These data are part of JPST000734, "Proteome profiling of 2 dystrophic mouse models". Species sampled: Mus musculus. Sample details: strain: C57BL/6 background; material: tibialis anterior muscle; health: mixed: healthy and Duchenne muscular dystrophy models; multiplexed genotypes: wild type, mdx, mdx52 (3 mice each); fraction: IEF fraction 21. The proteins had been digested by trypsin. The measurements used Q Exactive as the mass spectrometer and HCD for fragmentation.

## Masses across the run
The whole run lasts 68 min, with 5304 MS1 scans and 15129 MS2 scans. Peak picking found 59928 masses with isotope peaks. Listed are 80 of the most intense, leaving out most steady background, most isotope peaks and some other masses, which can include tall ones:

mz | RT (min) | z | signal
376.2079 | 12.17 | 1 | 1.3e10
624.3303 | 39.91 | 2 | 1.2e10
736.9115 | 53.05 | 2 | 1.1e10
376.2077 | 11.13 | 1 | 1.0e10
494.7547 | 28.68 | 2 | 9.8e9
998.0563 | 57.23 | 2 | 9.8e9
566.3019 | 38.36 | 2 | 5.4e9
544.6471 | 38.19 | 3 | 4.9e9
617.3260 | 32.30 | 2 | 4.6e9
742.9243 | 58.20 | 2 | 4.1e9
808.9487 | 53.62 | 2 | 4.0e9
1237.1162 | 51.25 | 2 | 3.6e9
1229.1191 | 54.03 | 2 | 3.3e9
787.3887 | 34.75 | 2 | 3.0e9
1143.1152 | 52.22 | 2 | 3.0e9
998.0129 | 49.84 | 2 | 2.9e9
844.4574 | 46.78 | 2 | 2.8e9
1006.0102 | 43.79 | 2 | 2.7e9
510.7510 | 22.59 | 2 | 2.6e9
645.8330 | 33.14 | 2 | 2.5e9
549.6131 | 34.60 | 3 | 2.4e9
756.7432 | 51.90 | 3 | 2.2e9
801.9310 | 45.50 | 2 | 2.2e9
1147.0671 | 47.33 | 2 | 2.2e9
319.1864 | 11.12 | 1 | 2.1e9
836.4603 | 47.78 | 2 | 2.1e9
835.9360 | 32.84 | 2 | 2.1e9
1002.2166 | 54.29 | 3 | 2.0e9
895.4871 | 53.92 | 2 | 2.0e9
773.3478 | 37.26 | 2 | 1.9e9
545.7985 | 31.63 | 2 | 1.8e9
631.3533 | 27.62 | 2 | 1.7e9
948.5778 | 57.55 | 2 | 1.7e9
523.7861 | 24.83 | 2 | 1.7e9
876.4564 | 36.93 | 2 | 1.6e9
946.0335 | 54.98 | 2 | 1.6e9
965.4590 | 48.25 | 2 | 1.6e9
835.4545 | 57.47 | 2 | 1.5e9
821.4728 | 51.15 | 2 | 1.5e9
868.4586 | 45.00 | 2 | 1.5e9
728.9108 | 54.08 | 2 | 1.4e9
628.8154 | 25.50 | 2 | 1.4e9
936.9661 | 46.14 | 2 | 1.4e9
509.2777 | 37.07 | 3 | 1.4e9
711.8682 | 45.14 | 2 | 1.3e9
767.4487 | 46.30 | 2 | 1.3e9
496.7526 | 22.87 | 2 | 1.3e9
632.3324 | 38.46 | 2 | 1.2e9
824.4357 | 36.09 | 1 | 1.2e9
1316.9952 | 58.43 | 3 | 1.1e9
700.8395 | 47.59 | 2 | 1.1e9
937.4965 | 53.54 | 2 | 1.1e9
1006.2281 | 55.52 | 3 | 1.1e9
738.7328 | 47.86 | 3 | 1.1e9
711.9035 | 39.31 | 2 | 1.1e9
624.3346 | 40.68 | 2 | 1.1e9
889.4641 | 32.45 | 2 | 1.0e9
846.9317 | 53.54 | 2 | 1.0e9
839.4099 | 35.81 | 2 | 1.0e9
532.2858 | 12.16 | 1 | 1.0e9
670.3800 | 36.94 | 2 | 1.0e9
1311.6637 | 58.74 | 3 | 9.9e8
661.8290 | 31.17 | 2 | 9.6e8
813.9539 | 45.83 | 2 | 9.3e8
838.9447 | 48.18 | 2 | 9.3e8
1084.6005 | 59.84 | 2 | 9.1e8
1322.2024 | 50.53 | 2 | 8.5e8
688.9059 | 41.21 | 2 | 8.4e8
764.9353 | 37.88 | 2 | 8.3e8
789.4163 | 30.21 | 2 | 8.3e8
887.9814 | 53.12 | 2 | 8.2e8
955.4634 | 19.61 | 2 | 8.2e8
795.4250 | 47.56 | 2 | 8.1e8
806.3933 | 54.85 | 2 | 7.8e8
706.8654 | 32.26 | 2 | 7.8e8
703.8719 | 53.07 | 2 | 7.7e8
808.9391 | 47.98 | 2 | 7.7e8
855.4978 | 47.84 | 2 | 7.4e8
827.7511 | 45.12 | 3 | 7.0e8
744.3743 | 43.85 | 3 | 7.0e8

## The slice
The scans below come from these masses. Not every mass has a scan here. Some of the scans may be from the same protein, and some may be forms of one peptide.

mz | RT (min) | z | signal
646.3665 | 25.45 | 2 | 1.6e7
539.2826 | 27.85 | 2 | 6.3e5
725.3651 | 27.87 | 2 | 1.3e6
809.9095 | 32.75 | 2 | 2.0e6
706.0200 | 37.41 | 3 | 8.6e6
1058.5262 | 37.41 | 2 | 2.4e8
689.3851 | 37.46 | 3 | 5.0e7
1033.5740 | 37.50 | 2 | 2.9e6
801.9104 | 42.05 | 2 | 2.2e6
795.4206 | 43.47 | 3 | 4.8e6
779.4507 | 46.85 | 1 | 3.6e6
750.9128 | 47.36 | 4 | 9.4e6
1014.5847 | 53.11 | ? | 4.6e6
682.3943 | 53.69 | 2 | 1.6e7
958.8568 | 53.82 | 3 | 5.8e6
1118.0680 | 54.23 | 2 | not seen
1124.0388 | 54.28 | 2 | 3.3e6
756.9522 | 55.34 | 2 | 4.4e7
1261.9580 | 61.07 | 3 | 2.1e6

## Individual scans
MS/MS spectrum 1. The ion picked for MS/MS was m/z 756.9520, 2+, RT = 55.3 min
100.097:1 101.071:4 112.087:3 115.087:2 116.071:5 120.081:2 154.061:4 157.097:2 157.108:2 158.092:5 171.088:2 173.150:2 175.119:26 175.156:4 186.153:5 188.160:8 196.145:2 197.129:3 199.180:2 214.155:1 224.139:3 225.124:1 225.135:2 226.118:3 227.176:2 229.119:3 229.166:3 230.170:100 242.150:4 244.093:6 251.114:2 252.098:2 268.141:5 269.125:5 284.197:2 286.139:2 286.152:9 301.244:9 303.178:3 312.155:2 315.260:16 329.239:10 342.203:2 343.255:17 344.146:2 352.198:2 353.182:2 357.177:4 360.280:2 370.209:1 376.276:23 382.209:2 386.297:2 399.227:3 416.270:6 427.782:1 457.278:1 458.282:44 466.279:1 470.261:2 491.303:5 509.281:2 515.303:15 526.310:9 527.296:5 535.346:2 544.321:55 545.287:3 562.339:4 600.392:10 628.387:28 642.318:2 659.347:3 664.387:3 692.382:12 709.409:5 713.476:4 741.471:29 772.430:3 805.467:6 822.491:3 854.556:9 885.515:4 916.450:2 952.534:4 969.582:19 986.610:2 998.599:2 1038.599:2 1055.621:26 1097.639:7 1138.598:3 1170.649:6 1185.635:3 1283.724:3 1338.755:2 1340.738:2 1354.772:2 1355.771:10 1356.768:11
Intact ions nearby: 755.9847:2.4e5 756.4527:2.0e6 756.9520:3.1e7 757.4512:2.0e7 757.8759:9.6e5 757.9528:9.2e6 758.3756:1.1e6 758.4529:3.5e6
Identified fragments: 175.119 -> y1 +R, 303.178 -> y2 +Q, 544.321 -> y4 +QI, 659.347 -> y5 +D, 772.430 -> y6 +I, 885.515 -> y7 +L, 998.599 -> y8 +L, 1055.621 -> y9 +G, 1170.649 -> y10 +D, 343.255 -> b1 +[+229.1629]-I, 458.282 -> b2 +D, 515.303 -> b3 +G, 628.387 -> b4 +L, 741.471 -> b5 +L, 854.556 -> b6 +I, 969.582 -> b7 +D, 1097.639 -> b8 +Q, 157.108 -> y1-H2O, 158.092 -> y1-NH3, 286.152 -> y2-NH3, 526.310 -> y4-H2O, 527.296 -> y4-NH3, 642.318 -> y5-NH3, 1038.599 -> y9-NH3, 315.260 -> a1, 600.392 -> a4, 713.476 -> a5, 199.180 -> int. LL-CO, 214.155 -> int. QI-CO, 227.176 -> int. LL, 229.119 -> int. ID, 242.150 -> int. QI, 244.093 -> int. DQ, 284.197 -> int. GLL, 286.139 -> int. DGL, 342.203 -> int. LID, 357.177 -> int. IDQ, 370.209 -> int. QIQ, 399.227 -> int. DGLL, 470.261 -> int. LIDQ, 101.071 -> Q immonium, 112.087 -> R-NH3 immonium, 230.170 -> whole tag
Best candidate: [+229.1629]-IDGLLIDQIQR (high)
Protein: Small ribosomal subunit protein mS22 (Mrps22, Q9CXW2)

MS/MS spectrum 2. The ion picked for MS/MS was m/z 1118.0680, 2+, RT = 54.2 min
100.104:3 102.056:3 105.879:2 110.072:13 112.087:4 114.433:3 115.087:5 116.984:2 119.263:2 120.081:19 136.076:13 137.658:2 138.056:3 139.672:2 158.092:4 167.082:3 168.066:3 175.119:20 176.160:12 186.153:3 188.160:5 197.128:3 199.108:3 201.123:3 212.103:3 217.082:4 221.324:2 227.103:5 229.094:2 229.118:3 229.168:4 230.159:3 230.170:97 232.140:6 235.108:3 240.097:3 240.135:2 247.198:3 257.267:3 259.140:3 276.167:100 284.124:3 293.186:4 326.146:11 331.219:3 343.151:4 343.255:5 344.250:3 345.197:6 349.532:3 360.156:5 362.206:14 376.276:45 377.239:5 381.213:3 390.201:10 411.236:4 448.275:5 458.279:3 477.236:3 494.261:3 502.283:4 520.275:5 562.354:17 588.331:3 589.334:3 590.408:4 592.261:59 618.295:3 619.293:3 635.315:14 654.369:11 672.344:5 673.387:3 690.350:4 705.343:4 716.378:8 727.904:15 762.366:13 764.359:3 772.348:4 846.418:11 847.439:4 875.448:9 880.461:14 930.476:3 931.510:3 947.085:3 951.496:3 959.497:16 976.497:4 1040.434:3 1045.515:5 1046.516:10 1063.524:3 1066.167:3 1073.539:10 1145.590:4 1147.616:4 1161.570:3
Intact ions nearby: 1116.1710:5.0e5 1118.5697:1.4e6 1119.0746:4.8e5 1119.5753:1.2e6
Identified fragments: 175.119 -> y1 +R, 276.167 -> y2 +T, 635.315 -> y5 +PFD, 1073.539 -> y9, 390.201 -> b1 +[+229.1629]-C[+57.0215], 477.236 -> b2 +S, 592.261 -> b3 +D, 705.343 -> b4 +L, 762.366 -> b5 +G, 875.448 -> b6 +L, 976.497 -> b7 +T, 1063.524 -> b8 +S, 158.092 -> y1-NH3, 259.140 -> y2-NH3, 618.295 -> y5-NH3, 1045.515 -> b8-H2O, 362.206 -> a1, 326.146 -> int. PNN, 360.156 -> int. PFD, 112.087 -> R-NH3 immonium, 120.081 -> F immonium, 230.170 -> whole tag
Best candidate: [+229.1629]-C[+57.0215]SDLGLTSVPNNIPFDTR (fairly high); [+229.1629]-C[+57.0215]SDLGLTSVNPNIPFDTR (very low)
The peaks leave doubt about the order of one residue pair.
Protein: Asporin (Aspn, Q99MQ4)

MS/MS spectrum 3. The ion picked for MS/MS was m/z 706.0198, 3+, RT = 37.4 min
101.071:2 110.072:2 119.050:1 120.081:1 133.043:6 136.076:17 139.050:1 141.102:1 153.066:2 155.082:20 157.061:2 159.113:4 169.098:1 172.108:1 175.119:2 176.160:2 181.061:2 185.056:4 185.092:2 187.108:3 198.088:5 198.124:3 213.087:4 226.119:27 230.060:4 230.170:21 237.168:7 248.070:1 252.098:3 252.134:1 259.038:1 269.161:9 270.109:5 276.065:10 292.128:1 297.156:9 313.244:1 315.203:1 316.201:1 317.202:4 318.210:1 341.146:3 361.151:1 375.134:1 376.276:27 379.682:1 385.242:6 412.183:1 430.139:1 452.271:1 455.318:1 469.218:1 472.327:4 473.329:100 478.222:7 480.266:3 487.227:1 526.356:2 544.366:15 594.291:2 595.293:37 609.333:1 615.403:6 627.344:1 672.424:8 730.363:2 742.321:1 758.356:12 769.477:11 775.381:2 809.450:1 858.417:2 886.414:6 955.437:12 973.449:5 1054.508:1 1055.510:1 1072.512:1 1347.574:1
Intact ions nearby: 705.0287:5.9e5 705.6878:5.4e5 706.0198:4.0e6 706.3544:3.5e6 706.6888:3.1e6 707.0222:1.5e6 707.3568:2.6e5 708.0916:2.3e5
Identified fragments: 376.276 -> y1 +K[+229.1629], 473.329 -> y2 +P, 237.168 -> y2++, 544.366 -> y3 +A, 615.403 -> y4 +A, 672.424 -> y5 +G, 769.477 -> y6 +P, 385.242 -> y6++, 317.202 -> b1 +[+229.1629]-S, 480.266 -> b2 +Y, 595.293 -> b3 +D, 758.356 -> b4 +Y, 886.414 -> b5 +Q, 973.449 -> b6 +S, 1072.512 -> b7 +V, 1347.574 -> b9 +C[+57.0215]D, 455.318 -> y2-H2O, 526.356 -> y3-H2O, 955.437 -> b6-H2O, 1054.508 -> b7-H2O, 452.271 -> a2, 730.363 -> a4, 858.417 -> a5, 141.102 -> int. AP-CO, 155.082 -> int. PG, 159.113 -> int. SV-CO, 169.098 -> int. AP, 185.092 -> int. DP-CO, 187.108 -> int. SV, 213.087 -> int. DP, 226.119 -> int. PGA, 248.070 -> int. C[+57.0215]D-CO, 270.109 -> int. DPG, 276.065 -> int. C[+57.0215]D, 292.128 -> int. YQ, 297.156 -> int. PGAA, 341.146 -> int. DPGA, 375.134 -> int. VC[+57.0215]D, 430.139 -> int. C[+57.0215]DPG, 101.071 -> Q immonium, 133.043 -> C(cam) immonium, 136.076 -> Y immonium, 230.170 -> whole tag, 1055.510 -> b7-H2O isotope
Best candidate: [+229.1629]-SYDYQSVC[+57.0215]DPGAAPK[+229.1629] (high)
Protein: Voltage-dependent calcium channel subunit alpha-2/delta-1 (Cacna2d1, O08532)

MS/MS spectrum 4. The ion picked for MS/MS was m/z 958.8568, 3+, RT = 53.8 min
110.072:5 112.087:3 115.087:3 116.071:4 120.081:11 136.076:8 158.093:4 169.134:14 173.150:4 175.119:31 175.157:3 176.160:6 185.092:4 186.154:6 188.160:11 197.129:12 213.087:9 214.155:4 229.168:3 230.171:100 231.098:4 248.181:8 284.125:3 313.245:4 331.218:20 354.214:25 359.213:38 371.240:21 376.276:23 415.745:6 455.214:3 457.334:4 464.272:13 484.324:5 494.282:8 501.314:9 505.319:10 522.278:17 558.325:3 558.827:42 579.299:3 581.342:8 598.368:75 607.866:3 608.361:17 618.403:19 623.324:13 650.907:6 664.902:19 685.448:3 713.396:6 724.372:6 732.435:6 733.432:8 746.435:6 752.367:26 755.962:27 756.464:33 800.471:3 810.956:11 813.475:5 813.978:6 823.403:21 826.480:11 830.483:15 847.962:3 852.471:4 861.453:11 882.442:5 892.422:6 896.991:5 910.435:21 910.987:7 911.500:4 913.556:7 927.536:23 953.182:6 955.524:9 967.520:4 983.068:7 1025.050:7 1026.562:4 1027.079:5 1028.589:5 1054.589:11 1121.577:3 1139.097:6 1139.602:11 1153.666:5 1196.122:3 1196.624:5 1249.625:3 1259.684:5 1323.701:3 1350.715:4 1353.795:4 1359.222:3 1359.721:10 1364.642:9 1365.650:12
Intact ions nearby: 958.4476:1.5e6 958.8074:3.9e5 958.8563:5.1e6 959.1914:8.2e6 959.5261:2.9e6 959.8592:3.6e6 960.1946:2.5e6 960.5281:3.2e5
Identified fragments: 175.119 -> y1 +R, 371.240 -> y3 +PV, 484.324 -> y4 +I, 598.368 -> y5 +N, 713.396 -> y6 +D, 826.480 -> y7 +L, 955.524 -> y8 +E, 1054.589 -> y9 +V, 1153.666 -> y10 +V, 755.962 -> y11++ +K[+229.1629], 813.475 -> y12++ +D, 983.068 -> y15++ +PLE, 359.213 -> b1 +[+229.1629]-E, 522.278 -> b2 +Y, 623.324 -> b3 +T, 752.367 -> b4 +E, 823.403 -> b5 +A, 910.435 -> b6 +S, 1249.625 -> b9 +PLE, 1364.642 -> b10 +D, 861.453 -> b11++ +K[+229.1629], 910.987 -> b12++ +V, 1025.050 -> b14++ +VE, 1139.097 -> b16++ +LD, 1196.122 -> b17++ +N, 1350.715 -> b20++ +IPV, 158.093 -> y1-NH3, 354.214 -> y3-NH3, 581.342 -> y5-NH3, 892.422 -> b6-H2O, 331.218 -> a1, 494.282 -> a2, 724.372 -> a4, 882.442 -> a6, 953.182 -> parent-NH3+++, 169.134 -> int. PV-CO, 185.092 -> int. SP, 197.129 -> int. PV, 213.087 -> int. TE-H2O, 231.098 -> int. TE, 455.214 -> int. PLED, 457.334 -> int. K[+229.1629]V, 685.448 -> int. K[+229.1629]VVE, 112.087 -> R-NH3 immonium, 136.076 -> Y immonium, 230.171 -> whole tag, 756.464 -> y11++ isotope, 813.978 -> y12++ isotope, 1139.602 -> b16++ isotope, 1196.624 -> b17++ isotope, 1365.650 -> b10 isotope
Best candidate: [+229.1629]-EYTEASPLEDK[+229.1629]VVELDNIPVR (high)
Protein: Intermembrane lipid transfer protein VPS13A (Vps13a, Q5H8C4)

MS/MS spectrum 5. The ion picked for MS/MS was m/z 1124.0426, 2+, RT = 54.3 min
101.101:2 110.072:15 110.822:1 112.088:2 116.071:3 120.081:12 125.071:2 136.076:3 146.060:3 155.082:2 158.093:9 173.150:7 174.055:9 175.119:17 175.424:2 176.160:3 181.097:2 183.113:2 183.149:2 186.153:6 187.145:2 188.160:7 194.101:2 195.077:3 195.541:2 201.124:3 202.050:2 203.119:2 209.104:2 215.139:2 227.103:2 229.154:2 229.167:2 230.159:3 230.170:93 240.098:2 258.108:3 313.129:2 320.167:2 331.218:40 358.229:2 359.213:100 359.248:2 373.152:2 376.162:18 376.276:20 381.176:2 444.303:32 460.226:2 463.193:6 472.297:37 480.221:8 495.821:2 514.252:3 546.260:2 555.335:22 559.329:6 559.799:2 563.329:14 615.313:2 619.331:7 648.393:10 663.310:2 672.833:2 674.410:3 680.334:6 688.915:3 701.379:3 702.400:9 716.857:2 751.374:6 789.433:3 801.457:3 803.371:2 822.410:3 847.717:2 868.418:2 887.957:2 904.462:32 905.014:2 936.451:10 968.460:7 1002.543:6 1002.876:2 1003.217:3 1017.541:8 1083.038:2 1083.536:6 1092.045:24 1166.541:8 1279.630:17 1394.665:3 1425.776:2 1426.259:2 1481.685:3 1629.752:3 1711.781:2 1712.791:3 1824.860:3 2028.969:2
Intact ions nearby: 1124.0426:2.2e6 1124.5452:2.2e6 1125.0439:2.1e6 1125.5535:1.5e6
Identified fragments: 175.119 -> y1 +R, 480.221 -> y3 +SW[+31.9898], 680.334 -> y5 +TV, 751.374 -> y6 +A, 822.410 -> y7 +A, 936.451 -> y8 +N, 1166.541 -> y10 +TE, 1279.630 -> y11 +I, 1394.665 -> y12 +D, 1481.685 -> y13 +S, 359.213 -> b1 +[+229.1629]-E, 472.297 -> b2 +I, 619.331 -> b3 +M[+15.9949], 968.460 -> b6 +FSD, 158.093 -> y1-NH3, 376.162 -> y2-NH3, 463.193 -> y3-NH3, 663.310 -> y5-NH3, 555.335 -> b3-CH4SO, 702.400 -> b4-CH4SO, 789.433 -> b5-CH4SO, 904.462 -> b6-CH4SO, 1017.541 -> b7-CH4SO, 331.218 -> a1, 444.303 -> a2, 1092.045 -> parent-CH4SO++, 183.113 -> int. TV-H2O, 187.145 -> int. IT-CO, 201.124 -> int. TV, 215.139 -> int. IT, 112.088 -> R-NH3 immonium, 120.081 -> F immonium, 230.170 -> whole tag
Best candidate: [+229.1629]-EIM[+15.9949]FSDITENAATVSW[+31.9898]R (fairly high)
Protein: Tenascin (Tnc, Q80YX1)

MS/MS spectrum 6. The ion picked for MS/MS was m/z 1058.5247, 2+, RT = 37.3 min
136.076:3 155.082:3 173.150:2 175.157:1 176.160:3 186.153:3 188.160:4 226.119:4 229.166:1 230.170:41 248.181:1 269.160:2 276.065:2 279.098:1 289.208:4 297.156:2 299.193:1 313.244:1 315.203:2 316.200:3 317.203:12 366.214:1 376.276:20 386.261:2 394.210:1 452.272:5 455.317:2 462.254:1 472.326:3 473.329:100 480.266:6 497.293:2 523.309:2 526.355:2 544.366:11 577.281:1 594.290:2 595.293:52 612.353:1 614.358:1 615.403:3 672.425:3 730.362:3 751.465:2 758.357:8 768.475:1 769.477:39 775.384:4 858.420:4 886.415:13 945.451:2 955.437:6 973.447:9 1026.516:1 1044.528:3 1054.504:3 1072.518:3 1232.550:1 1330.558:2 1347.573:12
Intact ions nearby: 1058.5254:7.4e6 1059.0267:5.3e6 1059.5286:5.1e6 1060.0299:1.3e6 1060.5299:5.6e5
Same neutral mass as scan 3, in a different charge state and at about the same time. Shared peaks include that scan's b7, b9, y1, y2, y3, y4, y5 and y6.
Identified fragments: 376.276 -> y1 +K[+229.1629], 473.329 -> y2 +P, 544.366 -> y3 +A, 615.403 -> y4 +A, 672.425 -> y5 +G, 769.477 -> y6 +P, 1044.528 -> y8 +C[+57.0215]D, 317.203 -> b1 +[+229.1629]-S, 480.266 -> b2 +Y, 595.293 -> b3 +D, 758.357 -> b4 +Y, 886.415 -> b5 +Q, 973.447 -> b6 +S, 1072.518 -> b7 +V, 1232.550 -> b8 +C[+57.0215], 1347.573 -> b9 +D, 455.317 -> y2-H2O, 526.355 -> y3-H2O, 1026.516 -> y8-H2O, 462.254 -> b2-H2O, 577.281 -> b3-H2O, 955.437 -> b6-H2O, 1054.504 -> b7-H2O, 1330.558 -> b9-NH3, 289.208 -> a1, 452.272 -> a2, 730.362 -> a4, 858.420 -> a5, 945.451 -> a6, 155.082 -> int. PG, 226.119 -> int. PGA, 276.065 -> int. C[+57.0215]D, 279.098 -> int. YD, 297.156 -> int. PGAA, 394.210 -> int. PGAAP, 136.076 -> Y immonium, 230.170 -> whole tag
Best candidate: [+229.1629]-SYDYQSVC[+57.0215]DPGAAPK[+229.1629] (high)
Protein: Voltage-dependent calcium channel subunit alpha-2/delta-1 (Cacna2d1, O08532)

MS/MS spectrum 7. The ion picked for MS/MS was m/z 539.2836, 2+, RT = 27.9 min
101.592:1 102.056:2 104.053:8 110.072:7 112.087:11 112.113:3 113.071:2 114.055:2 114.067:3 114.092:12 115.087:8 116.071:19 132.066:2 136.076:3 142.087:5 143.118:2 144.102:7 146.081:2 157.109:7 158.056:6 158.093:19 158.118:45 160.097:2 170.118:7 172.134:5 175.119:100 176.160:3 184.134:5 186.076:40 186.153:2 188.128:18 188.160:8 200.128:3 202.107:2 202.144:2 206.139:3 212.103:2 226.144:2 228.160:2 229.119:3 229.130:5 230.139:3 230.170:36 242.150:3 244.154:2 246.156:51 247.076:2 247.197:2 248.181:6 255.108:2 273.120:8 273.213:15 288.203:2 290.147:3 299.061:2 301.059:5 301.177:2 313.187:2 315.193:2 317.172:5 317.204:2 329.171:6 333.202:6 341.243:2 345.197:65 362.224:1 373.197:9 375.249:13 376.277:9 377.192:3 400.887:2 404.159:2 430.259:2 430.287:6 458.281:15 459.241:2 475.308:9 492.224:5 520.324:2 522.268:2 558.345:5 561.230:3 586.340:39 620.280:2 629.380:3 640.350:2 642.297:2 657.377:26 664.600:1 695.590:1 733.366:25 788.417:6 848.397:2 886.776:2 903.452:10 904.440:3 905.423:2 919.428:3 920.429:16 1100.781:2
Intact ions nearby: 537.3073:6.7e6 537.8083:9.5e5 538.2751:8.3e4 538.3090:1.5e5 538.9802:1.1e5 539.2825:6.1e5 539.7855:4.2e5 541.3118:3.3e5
Identified fragments: 175.119 -> y1 +R, 290.147 -> y2 +D, 492.224 -> y4 +AM, 620.280 -> y5 +Q, 733.366 -> y6 +L, 345.197 -> b1 +[+229.1629]-D, 458.281 -> b2 +L, 586.340 -> b3 +Q, 657.377 -> b4 +A, 788.417 -> b5 +M, 903.452 -> b6 +D, 157.109 -> y1-H2O, 158.093 -> y1-NH3, 273.120 -> y2-NH3, 404.159 -> y3-NH3, 640.350 -> b4-NH3, 317.204 -> a1, 430.287 -> a2, 558.345 -> a3, 629.380 -> a4, 242.150 -> int. LQ, 247.076 -> int. MD, 313.187 -> int. LQA, 104.053 -> M immonium, 112.087 -> R-NH3 immonium, 230.170 -> whole tag
Best candidate: [+229.1629]-DLQAMDR (high)
Protein: SWI/SNF-related matrix-associated actin-dependent regulator of chromatin subfamily A member 5 (Smarca5, Q91ZW3) (or a close relative)

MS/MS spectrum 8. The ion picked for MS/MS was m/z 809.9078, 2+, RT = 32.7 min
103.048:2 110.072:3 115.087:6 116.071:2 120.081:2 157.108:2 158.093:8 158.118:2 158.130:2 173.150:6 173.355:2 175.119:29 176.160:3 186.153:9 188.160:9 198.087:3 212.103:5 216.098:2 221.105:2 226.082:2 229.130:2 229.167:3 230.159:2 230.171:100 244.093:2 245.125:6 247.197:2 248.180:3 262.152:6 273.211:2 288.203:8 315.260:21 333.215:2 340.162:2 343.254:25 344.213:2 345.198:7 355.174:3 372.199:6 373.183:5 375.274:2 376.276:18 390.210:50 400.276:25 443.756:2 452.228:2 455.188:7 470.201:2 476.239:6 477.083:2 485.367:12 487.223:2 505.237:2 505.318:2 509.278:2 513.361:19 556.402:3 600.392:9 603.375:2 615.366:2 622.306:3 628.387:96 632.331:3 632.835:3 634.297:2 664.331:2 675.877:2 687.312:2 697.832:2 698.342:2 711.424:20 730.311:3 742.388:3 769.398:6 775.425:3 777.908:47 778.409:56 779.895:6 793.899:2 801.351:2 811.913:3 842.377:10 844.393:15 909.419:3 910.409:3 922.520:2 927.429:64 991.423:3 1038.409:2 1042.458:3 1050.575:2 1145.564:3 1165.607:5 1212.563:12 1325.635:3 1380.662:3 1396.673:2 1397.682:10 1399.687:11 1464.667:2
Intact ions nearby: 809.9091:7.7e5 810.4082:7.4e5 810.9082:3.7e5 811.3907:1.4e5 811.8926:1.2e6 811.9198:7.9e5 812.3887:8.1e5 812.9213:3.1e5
Identified fragments: 175.119 -> y1 +R, 262.152 -> y2 +S, 390.210 -> y3 +Q, 505.237 -> y4 +D, 844.393 -> y7 +PNQ, 991.423 -> y8 +M[+15.9949], 343.254 -> b1 +[+229.1629]-L, 400.276 -> b2 +G, 513.361 -> b3 +L, 628.387 -> b4 +D, 775.425 -> b5 +M[+15.9949], 157.108 -> y1-H2O, 158.093 -> y1-NH3, 245.125 -> y2-NH3, 372.199 -> y3-H2O, 373.183 -> y3-NH3, 487.223 -> y4-H2O, 730.311 -> y6-NH3, 927.429 -> y8-CH4SO, 1042.458 -> y9-CH4SO, 1212.563 -> y11-CH4SO, 711.424 -> b5-CH4SO, 922.520 -> b7-CH4SO, 1050.575 -> b8-CH4SO, 1165.607 -> b9-CH4SO, 315.260 -> a1, 485.367 -> a3, 600.392 -> a4, 777.908 -> parent-CH4SO++, 340.162 -> int. PNQ, 455.188 -> int. PNQD, 230.171 -> whole tag, 778.409 -> parent-CH4SO++ isotope
Best candidate: [+229.1629]-LGLDM[+15.9949]PNQDQSR (high)
Protein: Pseudouridylate synthase RPUSD4, mitochondrial (Rpusd4, Q9CWX4)

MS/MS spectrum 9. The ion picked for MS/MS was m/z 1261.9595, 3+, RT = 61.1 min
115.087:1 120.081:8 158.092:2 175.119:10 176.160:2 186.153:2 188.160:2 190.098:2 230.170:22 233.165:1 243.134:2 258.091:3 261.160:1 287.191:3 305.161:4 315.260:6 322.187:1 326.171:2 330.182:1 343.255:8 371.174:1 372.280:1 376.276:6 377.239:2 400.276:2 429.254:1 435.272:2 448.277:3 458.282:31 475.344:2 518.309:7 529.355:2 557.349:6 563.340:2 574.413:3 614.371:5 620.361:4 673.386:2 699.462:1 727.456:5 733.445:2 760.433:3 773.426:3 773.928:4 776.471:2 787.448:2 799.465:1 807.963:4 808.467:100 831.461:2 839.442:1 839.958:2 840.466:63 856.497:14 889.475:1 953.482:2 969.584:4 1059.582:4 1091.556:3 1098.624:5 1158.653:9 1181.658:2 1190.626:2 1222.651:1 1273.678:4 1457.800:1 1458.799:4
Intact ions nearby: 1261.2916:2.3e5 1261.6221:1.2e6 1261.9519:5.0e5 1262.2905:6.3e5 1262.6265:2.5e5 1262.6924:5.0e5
Identified fragments: 175.119 -> y1 +R, 953.482 -> y8, 377.239 -> b1 +[+229.1629]-F, 448.277 -> b2 +A, 673.386 -> b4 +PQ, 158.092 -> y1-NH3, 889.475 -> b6-H2O, 120.081 -> F immonium, 230.170 -> whole tag
Best candidate: [+229.1629]-FAPQFSGYQQQDC[+57.0215]QELLAFLLDGLHEDLNR picked at isotope +2 (low)
Protein: Ubiquitin carboxyl-terminal hydrolase 15 (Usp15, Q8R5H1), if the peptide is right

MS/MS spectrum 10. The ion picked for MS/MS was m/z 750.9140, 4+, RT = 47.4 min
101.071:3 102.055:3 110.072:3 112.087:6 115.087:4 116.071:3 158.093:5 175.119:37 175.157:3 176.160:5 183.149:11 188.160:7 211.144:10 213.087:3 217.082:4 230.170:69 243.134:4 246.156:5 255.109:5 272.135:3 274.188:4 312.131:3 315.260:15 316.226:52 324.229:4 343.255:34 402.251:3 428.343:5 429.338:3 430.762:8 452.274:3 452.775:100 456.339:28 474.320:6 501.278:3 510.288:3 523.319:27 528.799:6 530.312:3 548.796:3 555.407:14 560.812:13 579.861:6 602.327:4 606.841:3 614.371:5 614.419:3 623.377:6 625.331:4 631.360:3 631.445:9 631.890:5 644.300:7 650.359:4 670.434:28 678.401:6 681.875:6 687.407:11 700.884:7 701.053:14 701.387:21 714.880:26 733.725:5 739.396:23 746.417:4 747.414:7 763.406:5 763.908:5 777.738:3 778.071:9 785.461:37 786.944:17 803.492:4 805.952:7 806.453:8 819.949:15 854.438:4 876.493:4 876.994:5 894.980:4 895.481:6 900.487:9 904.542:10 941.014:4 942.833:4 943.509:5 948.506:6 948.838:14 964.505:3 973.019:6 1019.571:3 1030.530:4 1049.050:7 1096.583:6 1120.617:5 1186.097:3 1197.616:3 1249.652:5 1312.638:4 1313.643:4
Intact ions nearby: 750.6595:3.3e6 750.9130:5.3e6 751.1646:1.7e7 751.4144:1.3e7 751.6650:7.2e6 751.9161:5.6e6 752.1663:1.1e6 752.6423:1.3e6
Identified fragments: 175.119 -> y1 +R, 274.188 -> y2 +V, 631.445 -> y3 +K[+229.1629], 316.226 -> y3++, 803.492 -> y5 +GD, 402.251 -> y5++, 904.542 -> y6 +T, 452.775 -> y6++, 1019.571 -> y7 +D, 510.288 -> y7++, 1120.617 -> y8 +T, 560.812 -> y8++, 1249.652 -> y9 +E, 625.331 -> y9++, 681.875 -> y10++ +L, 786.944 -> y12++ +PL, 894.980 -> y14++ +SE, 973.019 -> y16++ +GV, 701.053 -> y17+++ +R, 739.396 -> y18+++ +D, 777.738 -> y19+++ +D, 343.255 -> b1 +[+229.1629]-L, 456.339 -> b2 +L, 555.407 -> b3 +V, 670.434 -> b4 +D, 785.461 -> b5 +D, 900.487 -> b6 +D, 528.799 -> b7++ +R, 606.841 -> b9++ +GV, 650.359 -> b10++ +S, 714.880 -> b11++ +E, 763.406 -> b12++ +P, 819.949 -> b13++ +L, 876.493 -> b14++ +L, 941.014 -> b15++ +E, 1049.050 -> b17++ +TD, 158.093 -> y1-NH3, 614.419 -> y3-NH3, 501.278 -> y7-H2O++, 964.505 -> y16-NH3++, 1096.583 -> b8-NH3, 548.796 -> b8-NH3++, 315.260 -> a1, 428.343 -> a2, 183.149 -> int. PL-CO, 211.144 -> int. PL, 217.082 -> int. SE, 243.134 -> int. LE, 272.135 -> int. DR, 324.229 -> int. PLL, 530.312 -> int. GDK[+229.1629], 631.360 -> int. TGDK[+229.1629], 102.055 -> E immonium, 112.087 -> R-NH3 immonium, 230.170 -> whole tag, 701.387 -> y17+++ isotope, 763.908 -> b12++ isotope, 876.994 -> b14++ isotope, 895.481 -> y14++ isotope
Best candidate: [+229.1629]-LLVDDDRGVSEPLLETDTGDK[+229.1629]VR (high)
Protein: Lysosomal alpha-mannosidase (Man2b1, O09159)

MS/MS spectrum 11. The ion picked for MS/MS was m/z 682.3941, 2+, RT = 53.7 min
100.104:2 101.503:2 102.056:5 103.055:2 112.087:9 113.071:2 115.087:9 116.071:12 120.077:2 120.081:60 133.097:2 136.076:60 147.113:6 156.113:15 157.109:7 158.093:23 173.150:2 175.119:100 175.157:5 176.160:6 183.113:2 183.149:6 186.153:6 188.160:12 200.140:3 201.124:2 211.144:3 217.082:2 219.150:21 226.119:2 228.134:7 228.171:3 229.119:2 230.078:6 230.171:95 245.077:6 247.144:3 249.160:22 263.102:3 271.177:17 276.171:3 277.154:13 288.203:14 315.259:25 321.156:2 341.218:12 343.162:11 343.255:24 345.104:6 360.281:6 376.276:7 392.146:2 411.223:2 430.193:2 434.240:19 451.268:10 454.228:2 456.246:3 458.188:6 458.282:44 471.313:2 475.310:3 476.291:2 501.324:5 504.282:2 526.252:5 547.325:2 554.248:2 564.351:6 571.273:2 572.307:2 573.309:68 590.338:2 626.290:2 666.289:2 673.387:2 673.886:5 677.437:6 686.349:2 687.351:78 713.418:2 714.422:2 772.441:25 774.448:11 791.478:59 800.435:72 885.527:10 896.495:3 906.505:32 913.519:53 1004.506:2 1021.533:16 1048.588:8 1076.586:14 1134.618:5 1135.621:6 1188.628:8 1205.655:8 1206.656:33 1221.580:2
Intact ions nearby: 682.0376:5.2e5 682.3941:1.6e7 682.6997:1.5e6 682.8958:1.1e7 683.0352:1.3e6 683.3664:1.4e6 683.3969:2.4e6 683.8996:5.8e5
Identified fragments: 175.119 -> y1 +R, 288.203 -> y2 +L, 451.268 -> y3 +Y, 564.351 -> y4 +L, 677.437 -> y5 +L, 791.478 -> y6 +N, 906.505 -> y7 +D, 1021.533 -> y8 +D, 343.255 -> b1 +[+229.1629]-L, 458.282 -> b2 +D, 573.309 -> b3 +D, 687.351 -> b4 +N, 800.435 -> b5 +L, 913.519 -> b6 +L, 1076.586 -> b7 +Y, 157.109 -> y1-H2O, 158.093 -> y1-NH3, 271.177 -> y2-NH3, 434.240 -> y3-NH3, 547.325 -> y4-NH3, 774.448 -> y6-NH3, 1004.506 -> y8-NH3, 896.495 -> b6-NH3, 315.259 -> a1, 772.441 -> a5, 885.527 -> a6, 1048.588 -> a7, 673.387 -> parent-H2O++, 673.886 -> parent-NH3++, 200.140 -> int. NL-CO, 228.134 -> int. NL, 230.078 -> int. DN, 249.160 -> int. LY-CO, 277.154 -> int. LY, 341.218 -> int. NLL, 343.162 -> int. DNL, 345.104 -> int. DDN, 456.246 -> int. DNLL, 458.188 -> int. DDNL, 504.282 -> int. NLLY, 112.087 -> R-NH3 immonium, 136.076 -> Y immonium, 230.171 -> whole tag
Best candidate: [+229.1629]-LDDNLLYLR (high)
Protein: Large ribosomal subunit protein bL19m (Mrpl19, Q9D338)

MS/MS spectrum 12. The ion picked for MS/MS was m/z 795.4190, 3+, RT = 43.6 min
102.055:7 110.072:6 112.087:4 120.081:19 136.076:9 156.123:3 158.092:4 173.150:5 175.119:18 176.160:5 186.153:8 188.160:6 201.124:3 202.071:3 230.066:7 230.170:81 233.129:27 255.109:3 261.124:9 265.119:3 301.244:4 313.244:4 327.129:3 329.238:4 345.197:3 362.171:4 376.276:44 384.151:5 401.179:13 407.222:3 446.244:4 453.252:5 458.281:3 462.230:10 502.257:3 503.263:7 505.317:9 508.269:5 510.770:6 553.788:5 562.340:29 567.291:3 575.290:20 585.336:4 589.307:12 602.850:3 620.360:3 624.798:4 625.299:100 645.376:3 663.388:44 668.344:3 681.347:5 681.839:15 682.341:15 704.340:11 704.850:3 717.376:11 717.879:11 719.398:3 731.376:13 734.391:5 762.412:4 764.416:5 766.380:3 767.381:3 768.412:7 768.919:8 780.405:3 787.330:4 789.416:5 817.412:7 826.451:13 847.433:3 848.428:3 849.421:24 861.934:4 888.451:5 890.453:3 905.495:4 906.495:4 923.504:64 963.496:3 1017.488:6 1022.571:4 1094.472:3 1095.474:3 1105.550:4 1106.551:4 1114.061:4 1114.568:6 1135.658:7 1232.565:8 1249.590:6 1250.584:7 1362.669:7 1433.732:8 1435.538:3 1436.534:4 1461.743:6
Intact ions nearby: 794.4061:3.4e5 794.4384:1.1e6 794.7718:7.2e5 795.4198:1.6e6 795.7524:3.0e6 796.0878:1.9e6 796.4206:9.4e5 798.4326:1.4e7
Identified fragments: 376.276 -> y1 +K[+229.1629], 505.317 -> y2 +E, 562.340 -> y3 +G, 663.388 -> y4 +T, 826.451 -> y5 +Y, 923.504 -> y6 +P, 1022.571 -> y7 +V, 1135.658 -> y8 +L, 768.412 -> y11++ +RED, 734.391 -> b3 +[+229.1629]-EFK[+100.0160], 849.421 -> b4 +D, 503.263 -> b5++ +R, 1249.590 -> b7 +ED, 625.299 -> b7++, 1362.669 -> b8 +L, 681.839 -> b8++, 1461.743 -> b9 +V, 731.376 -> b9++, 645.376 -> y4-H2O, 905.495 -> y6-H2O, 453.252 -> y6-H2O++, 817.412 -> y12-NH3++, 1232.565 -> b7-NH3, 789.416 -> parent-H2O+++, 233.129 -> int. PY-CO, 261.124 -> int. PY, 265.119 -> int. YT, 362.171 -> int. PYT, 401.179 -> int. DRE, 102.055 -> E immonium, 112.087 -> R-NH3 immonium, 120.081 -> F immonium, 136.076 -> Y immonium, 230.170 -> whole tag, 682.341 -> b8++ isotope, 768.919 -> y11++ isotope, 906.495 -> y6-H2O isotope, 1250.584 -> b7 isotope
Best candidate: [+229.1629]-EFK[+100.0160]DREDLVPYTGEK[+229.1629] (fairly high)
Protein: Tropomodulin-1 (Tmod1, P49813)

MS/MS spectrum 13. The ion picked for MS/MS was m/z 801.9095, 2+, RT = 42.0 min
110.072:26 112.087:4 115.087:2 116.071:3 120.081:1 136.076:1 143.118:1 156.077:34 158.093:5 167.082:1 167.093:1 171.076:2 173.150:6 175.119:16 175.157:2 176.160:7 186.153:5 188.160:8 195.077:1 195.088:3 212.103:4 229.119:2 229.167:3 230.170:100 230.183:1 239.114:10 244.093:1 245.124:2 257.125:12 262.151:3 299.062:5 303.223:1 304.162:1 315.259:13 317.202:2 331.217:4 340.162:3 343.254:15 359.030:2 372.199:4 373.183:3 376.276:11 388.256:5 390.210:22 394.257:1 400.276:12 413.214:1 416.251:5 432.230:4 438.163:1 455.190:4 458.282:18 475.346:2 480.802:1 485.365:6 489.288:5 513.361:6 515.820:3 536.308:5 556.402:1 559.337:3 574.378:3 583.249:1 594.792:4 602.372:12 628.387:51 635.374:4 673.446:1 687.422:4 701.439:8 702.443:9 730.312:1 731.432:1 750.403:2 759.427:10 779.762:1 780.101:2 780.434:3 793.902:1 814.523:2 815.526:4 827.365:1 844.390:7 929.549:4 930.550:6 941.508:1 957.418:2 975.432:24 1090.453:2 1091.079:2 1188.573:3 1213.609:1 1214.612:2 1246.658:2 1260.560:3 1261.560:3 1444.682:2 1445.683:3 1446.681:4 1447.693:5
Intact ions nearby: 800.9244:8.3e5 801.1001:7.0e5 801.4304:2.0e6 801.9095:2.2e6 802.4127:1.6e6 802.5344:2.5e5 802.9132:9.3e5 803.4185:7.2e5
Relative to scan 8, the neutral mass is about 16.00 Da lighter. Shared peaks include that scan's b1, b2, b3, b4, y1, y2, y3 and y7. Moved by the same mass: scan 8's b5 to 759.427, y8 to 975.432.
Identified fragments: 175.119 -> y1 +R, 262.151 -> y2 +S, 390.210 -> y3 +Q, 844.390 -> y7, 975.432 -> y8 +M, 1090.453 -> y9 +D, 1260.560 -> y11 +GL, 343.254 -> b1 +[+229.1629]-L, 400.276 -> b2 +G, 513.361 -> b3 +L, 628.387 -> b4 +D, 759.427 -> b5 +M, 1213.609 -> b9, 158.093 -> y1-NH3, 245.124 -> y2-NH3, 372.199 -> y3-H2O, 373.183 -> y3-NH3, 730.312 -> y6-NH3, 827.365 -> y7-NH3, 957.418 -> y8-H2O, 315.259 -> a1, 485.365 -> a3, 731.432 -> a5, 340.162 -> int. PNQ, 455.190 -> int. PNQD, 583.249 -> int. PNQDQ, 112.087 -> R-NH3 immonium, 230.170 -> whole tag, 1261.560 -> y11 isotope
Best candidate: [+229.1629]-LGLDMPNQDQSR (high)
Protein: Pseudouridylate synthase RPUSD4, mitochondrial (Rpusd4, Q9CWX4)

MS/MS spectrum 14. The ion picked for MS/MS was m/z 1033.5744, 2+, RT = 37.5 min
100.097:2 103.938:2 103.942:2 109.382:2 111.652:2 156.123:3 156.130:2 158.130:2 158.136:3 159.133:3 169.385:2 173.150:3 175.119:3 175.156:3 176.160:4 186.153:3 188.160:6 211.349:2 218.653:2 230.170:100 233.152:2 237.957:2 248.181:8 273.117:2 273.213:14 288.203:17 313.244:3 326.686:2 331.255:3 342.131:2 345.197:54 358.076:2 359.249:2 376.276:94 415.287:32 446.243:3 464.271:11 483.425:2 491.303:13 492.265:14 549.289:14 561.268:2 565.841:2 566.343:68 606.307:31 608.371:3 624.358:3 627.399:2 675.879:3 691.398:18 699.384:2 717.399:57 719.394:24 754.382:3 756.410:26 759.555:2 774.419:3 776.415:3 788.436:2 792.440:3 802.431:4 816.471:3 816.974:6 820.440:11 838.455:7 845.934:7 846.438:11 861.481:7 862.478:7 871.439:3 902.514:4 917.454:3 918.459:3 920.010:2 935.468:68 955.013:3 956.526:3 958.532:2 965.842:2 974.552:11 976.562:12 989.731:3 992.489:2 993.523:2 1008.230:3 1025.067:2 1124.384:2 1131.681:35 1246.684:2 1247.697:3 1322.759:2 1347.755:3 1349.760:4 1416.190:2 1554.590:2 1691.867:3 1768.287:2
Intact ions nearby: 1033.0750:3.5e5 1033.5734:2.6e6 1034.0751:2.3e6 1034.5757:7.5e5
Identified fragments: 376.276 -> y1 +K[+229.1629], 491.303 -> y2 +D, 717.399 -> y4 +PE, 1131.681 -> y6 +GK[+229.1629], 566.343 -> y6++, 1347.755 -> y8 +TN[+0.9840], 861.481 -> y12++, 345.197 -> b1 +[+229.1629]-D, 492.265 -> b2 +F, 549.289 -> b3 +G, 606.307 -> b4 +G, 719.394 -> b5 +I, 820.440 -> b6 +T, 935.468 -> b7 +N[+0.9840], 992.489 -> b8 +G, 1349.760 -> b9 +K[+229.1629], 845.934 -> b12++ +PED, 359.249 -> y1-NH3, 699.384 -> y4-H2O, 802.431 -> b6-H2O, 917.454 -> b7-H2O, 464.271 -> a2, 691.398 -> a5, 792.440 -> a6, 1025.067 -> parent-NH3++, 342.131 -> int. PED, 415.287 -> int. GK[+229.1629], 230.170 -> whole tag, 846.438 -> b12++ isotope, 918.459 -> b7-H2O isotope
Best candidate: [+229.1629]-DFGGITN[+0.9840]GK[+229.1629]PEDK[+229.1629] (high)
Protein: Complex I assembly factor ACAD9, mitochondrial (Acad9, Q8JZN5)

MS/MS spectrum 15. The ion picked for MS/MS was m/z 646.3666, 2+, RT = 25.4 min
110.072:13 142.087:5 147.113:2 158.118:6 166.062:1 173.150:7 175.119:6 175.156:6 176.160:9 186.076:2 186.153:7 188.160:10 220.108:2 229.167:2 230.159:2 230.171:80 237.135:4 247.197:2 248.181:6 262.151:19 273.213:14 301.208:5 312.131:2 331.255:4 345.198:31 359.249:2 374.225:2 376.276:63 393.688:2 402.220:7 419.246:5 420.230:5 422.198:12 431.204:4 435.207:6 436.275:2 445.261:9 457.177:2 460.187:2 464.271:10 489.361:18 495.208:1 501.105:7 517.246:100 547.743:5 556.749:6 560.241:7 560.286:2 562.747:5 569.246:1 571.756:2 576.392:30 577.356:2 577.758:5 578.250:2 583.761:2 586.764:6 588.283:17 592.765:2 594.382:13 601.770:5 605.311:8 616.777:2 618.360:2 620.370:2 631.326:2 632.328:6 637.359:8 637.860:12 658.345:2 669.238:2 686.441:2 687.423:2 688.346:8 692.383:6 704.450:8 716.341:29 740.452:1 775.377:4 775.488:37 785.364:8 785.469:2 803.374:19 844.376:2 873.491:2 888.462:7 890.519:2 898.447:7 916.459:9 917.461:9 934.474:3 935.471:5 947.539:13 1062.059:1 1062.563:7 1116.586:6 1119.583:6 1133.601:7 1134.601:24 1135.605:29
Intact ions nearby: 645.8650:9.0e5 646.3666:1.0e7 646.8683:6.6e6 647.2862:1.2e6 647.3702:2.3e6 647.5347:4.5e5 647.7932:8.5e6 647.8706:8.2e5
Identified fragments: 376.276 -> y1 +K[+229.1629], 489.361 -> y2 +L, 576.392 -> y3 +S, 704.450 -> y4 +Q, 775.488 -> y5 +A, 890.519 -> y6 +D, 947.539 -> y7 +G, 345.198 -> b1 +[+229.1629]-D, 402.220 -> b2 +G, 517.246 -> b3 +D, 588.283 -> b4 +A, 716.341 -> b5 +Q, 803.374 -> b6 +S, 916.459 -> b7 +L, 359.249 -> y1-NH3, 686.441 -> y4-H2O, 687.423 -> y4-NH3, 873.491 -> y6-NH3, 785.364 -> b6-H2O, 898.447 -> b7-H2O, 374.225 -> a2, 560.286 -> a4, 688.346 -> a5, 775.377 -> a6, 888.462 -> a7, 637.359 -> parent-H2O++, 637.860 -> parent-NH3++, 230.171 -> whole tag, 917.461 -> b7 isotope
Best candidate: [+229.1629]-DGDAQSLK[+229.1629] (high)
Protein: Ubiquitin carboxyl-terminal hydrolase 15 (Usp15, Q8R5H1)

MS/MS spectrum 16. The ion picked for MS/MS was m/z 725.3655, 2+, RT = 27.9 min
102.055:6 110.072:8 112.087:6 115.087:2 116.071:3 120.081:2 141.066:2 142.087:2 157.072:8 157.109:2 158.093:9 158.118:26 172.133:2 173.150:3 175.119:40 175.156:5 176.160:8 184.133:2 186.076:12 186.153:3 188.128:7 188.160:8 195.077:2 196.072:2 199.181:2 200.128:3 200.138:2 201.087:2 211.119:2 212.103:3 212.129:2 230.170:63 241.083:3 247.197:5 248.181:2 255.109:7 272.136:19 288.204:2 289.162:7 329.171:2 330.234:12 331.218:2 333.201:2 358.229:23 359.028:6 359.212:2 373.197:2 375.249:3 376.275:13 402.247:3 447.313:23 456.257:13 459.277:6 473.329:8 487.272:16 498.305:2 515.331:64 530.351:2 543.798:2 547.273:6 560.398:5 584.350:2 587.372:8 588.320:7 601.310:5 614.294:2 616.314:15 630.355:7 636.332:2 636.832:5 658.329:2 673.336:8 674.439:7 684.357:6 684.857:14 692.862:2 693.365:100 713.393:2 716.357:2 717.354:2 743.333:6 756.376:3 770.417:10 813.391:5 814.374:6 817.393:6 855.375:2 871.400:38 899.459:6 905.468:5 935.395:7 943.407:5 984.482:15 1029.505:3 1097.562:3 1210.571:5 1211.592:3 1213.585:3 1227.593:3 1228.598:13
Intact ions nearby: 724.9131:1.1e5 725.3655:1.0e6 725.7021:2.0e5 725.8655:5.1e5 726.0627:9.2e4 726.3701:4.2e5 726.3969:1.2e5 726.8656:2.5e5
Identified fragments: 175.119 -> y1 +R, 289.162 -> y2 +N, 402.247 -> y3 +I, 515.331 -> y4 +L, 630.355 -> y5 +D, 358.229 -> b1 +[+229.1629]-Q, 487.272 -> b2 +E, 616.314 -> b3 +E, 673.336 -> b4 +G, 935.395 -> b6 +M[+15.9949]D, 157.109 -> y1-H2O, 158.093 -> y1-NH3, 272.136 -> y2-NH3, 498.305 -> y4-NH3, 713.393 -> y6-CH4SO, 770.417 -> y7-CH4SO, 817.393 -> y7-NH3, 899.459 -> y8-CH4SO, 756.376 -> b5-CH4SO, 871.400 -> b6-CH4SO, 984.482 -> b7-CH4SO, 1097.562 -> b8-CH4SO, 330.234 -> a1, 459.277 -> a2, 588.320 -> a3, 693.365 -> parent-CH4SO++, 716.357 -> parent-H2O++, 102.055 -> E immonium, 112.087 -> R-NH3 immonium, 230.170 -> whole tag
Best candidate: [+229.1629]-QEEGM[+15.9949]DLINR (high)
Protein: P2R1A-PPP2R2A-interacting phosphatase regulator 1 (Pabir1, Q9DB52)

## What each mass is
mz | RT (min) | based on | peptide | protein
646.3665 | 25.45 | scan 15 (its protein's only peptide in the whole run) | [+229.1629]-DGDAQSLK[+229.1629] | Usp15 (rests on one peptide)
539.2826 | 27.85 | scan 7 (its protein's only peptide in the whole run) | [+229.1629]-DLQAMDR | Smarca5 (or a close relative) (rests on one peptide)
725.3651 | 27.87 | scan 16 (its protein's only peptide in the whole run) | [+229.1629]-QEEGM[+15.9949]DLINR | Pabir1 (rests on one peptide)
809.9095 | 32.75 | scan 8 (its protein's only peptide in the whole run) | [+229.1629]-LGLDM[+15.9949]PNQDQSR | Rpusd4 (rests on one peptide)
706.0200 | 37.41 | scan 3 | [+229.1629]-SYDYQSVC[+57.0215]DPGAAPK[+229.1629] | Cacna2d1
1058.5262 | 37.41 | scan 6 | [+229.1629]-SYDYQSVC[+57.0215]DPGAAPK[+229.1629] | Cacna2d1
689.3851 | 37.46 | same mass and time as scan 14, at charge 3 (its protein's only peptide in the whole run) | [+229.1629]-DFGGITN[+0.9840]GK[+229.1629]PEDK[+229.1629] | Acad9 (rests on one peptide)
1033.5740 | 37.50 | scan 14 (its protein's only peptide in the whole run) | [+229.1629]-DFGGITN[+0.9840]GK[+229.1629]PEDK[+229.1629] | Acad9 (rests on one peptide)
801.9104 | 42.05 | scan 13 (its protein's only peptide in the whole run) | [+229.1629]-LGLDMPNQDQSR | Rpusd4 (rests on one peptide)
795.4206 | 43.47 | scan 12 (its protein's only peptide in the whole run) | [+229.1629]-EFK[+100.0160]DREDLVPYTGEK[+229.1629] | Tmod1 (rests on one peptide)
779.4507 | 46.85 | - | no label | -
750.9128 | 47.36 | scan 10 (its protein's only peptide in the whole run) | [+229.1629]-LLVDDDRGVSEPLLETDTGDK[+229.1629]VR | Man2b1 (rests on one peptide)
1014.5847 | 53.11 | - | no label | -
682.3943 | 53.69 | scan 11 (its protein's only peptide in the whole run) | [+229.1629]-LDDNLLYLR | Mrpl19 (rests on one peptide)
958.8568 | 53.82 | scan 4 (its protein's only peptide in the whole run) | [+229.1629]-EYTEASPLEDK[+229.1629]VVELDNIPVR | Vps13a (rests on one peptide)
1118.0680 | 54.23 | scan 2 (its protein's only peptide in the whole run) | [+229.1629]-C[+57.0215]SDLGLTSVPNNIPFDTR | Aspn (rests on one peptide)
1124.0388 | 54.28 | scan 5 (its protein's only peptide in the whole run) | [+229.1629]-EIM[+15.9949]FSDITENAATVSW[+31.9898]R | Tnc (rests on one peptide)
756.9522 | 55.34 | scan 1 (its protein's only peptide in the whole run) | [+229.1629]-IDGLLIDQIQR | Mrps22 (rests on one peptide)
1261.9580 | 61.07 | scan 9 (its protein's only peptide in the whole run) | [+229.1629]-FAPQFSGYQQQDC[+57.0215]QELLAFLLDGLHEDLNR picked at isotope +2 (uncertain) | Usp15, if the peptide is right (rests on one peptide)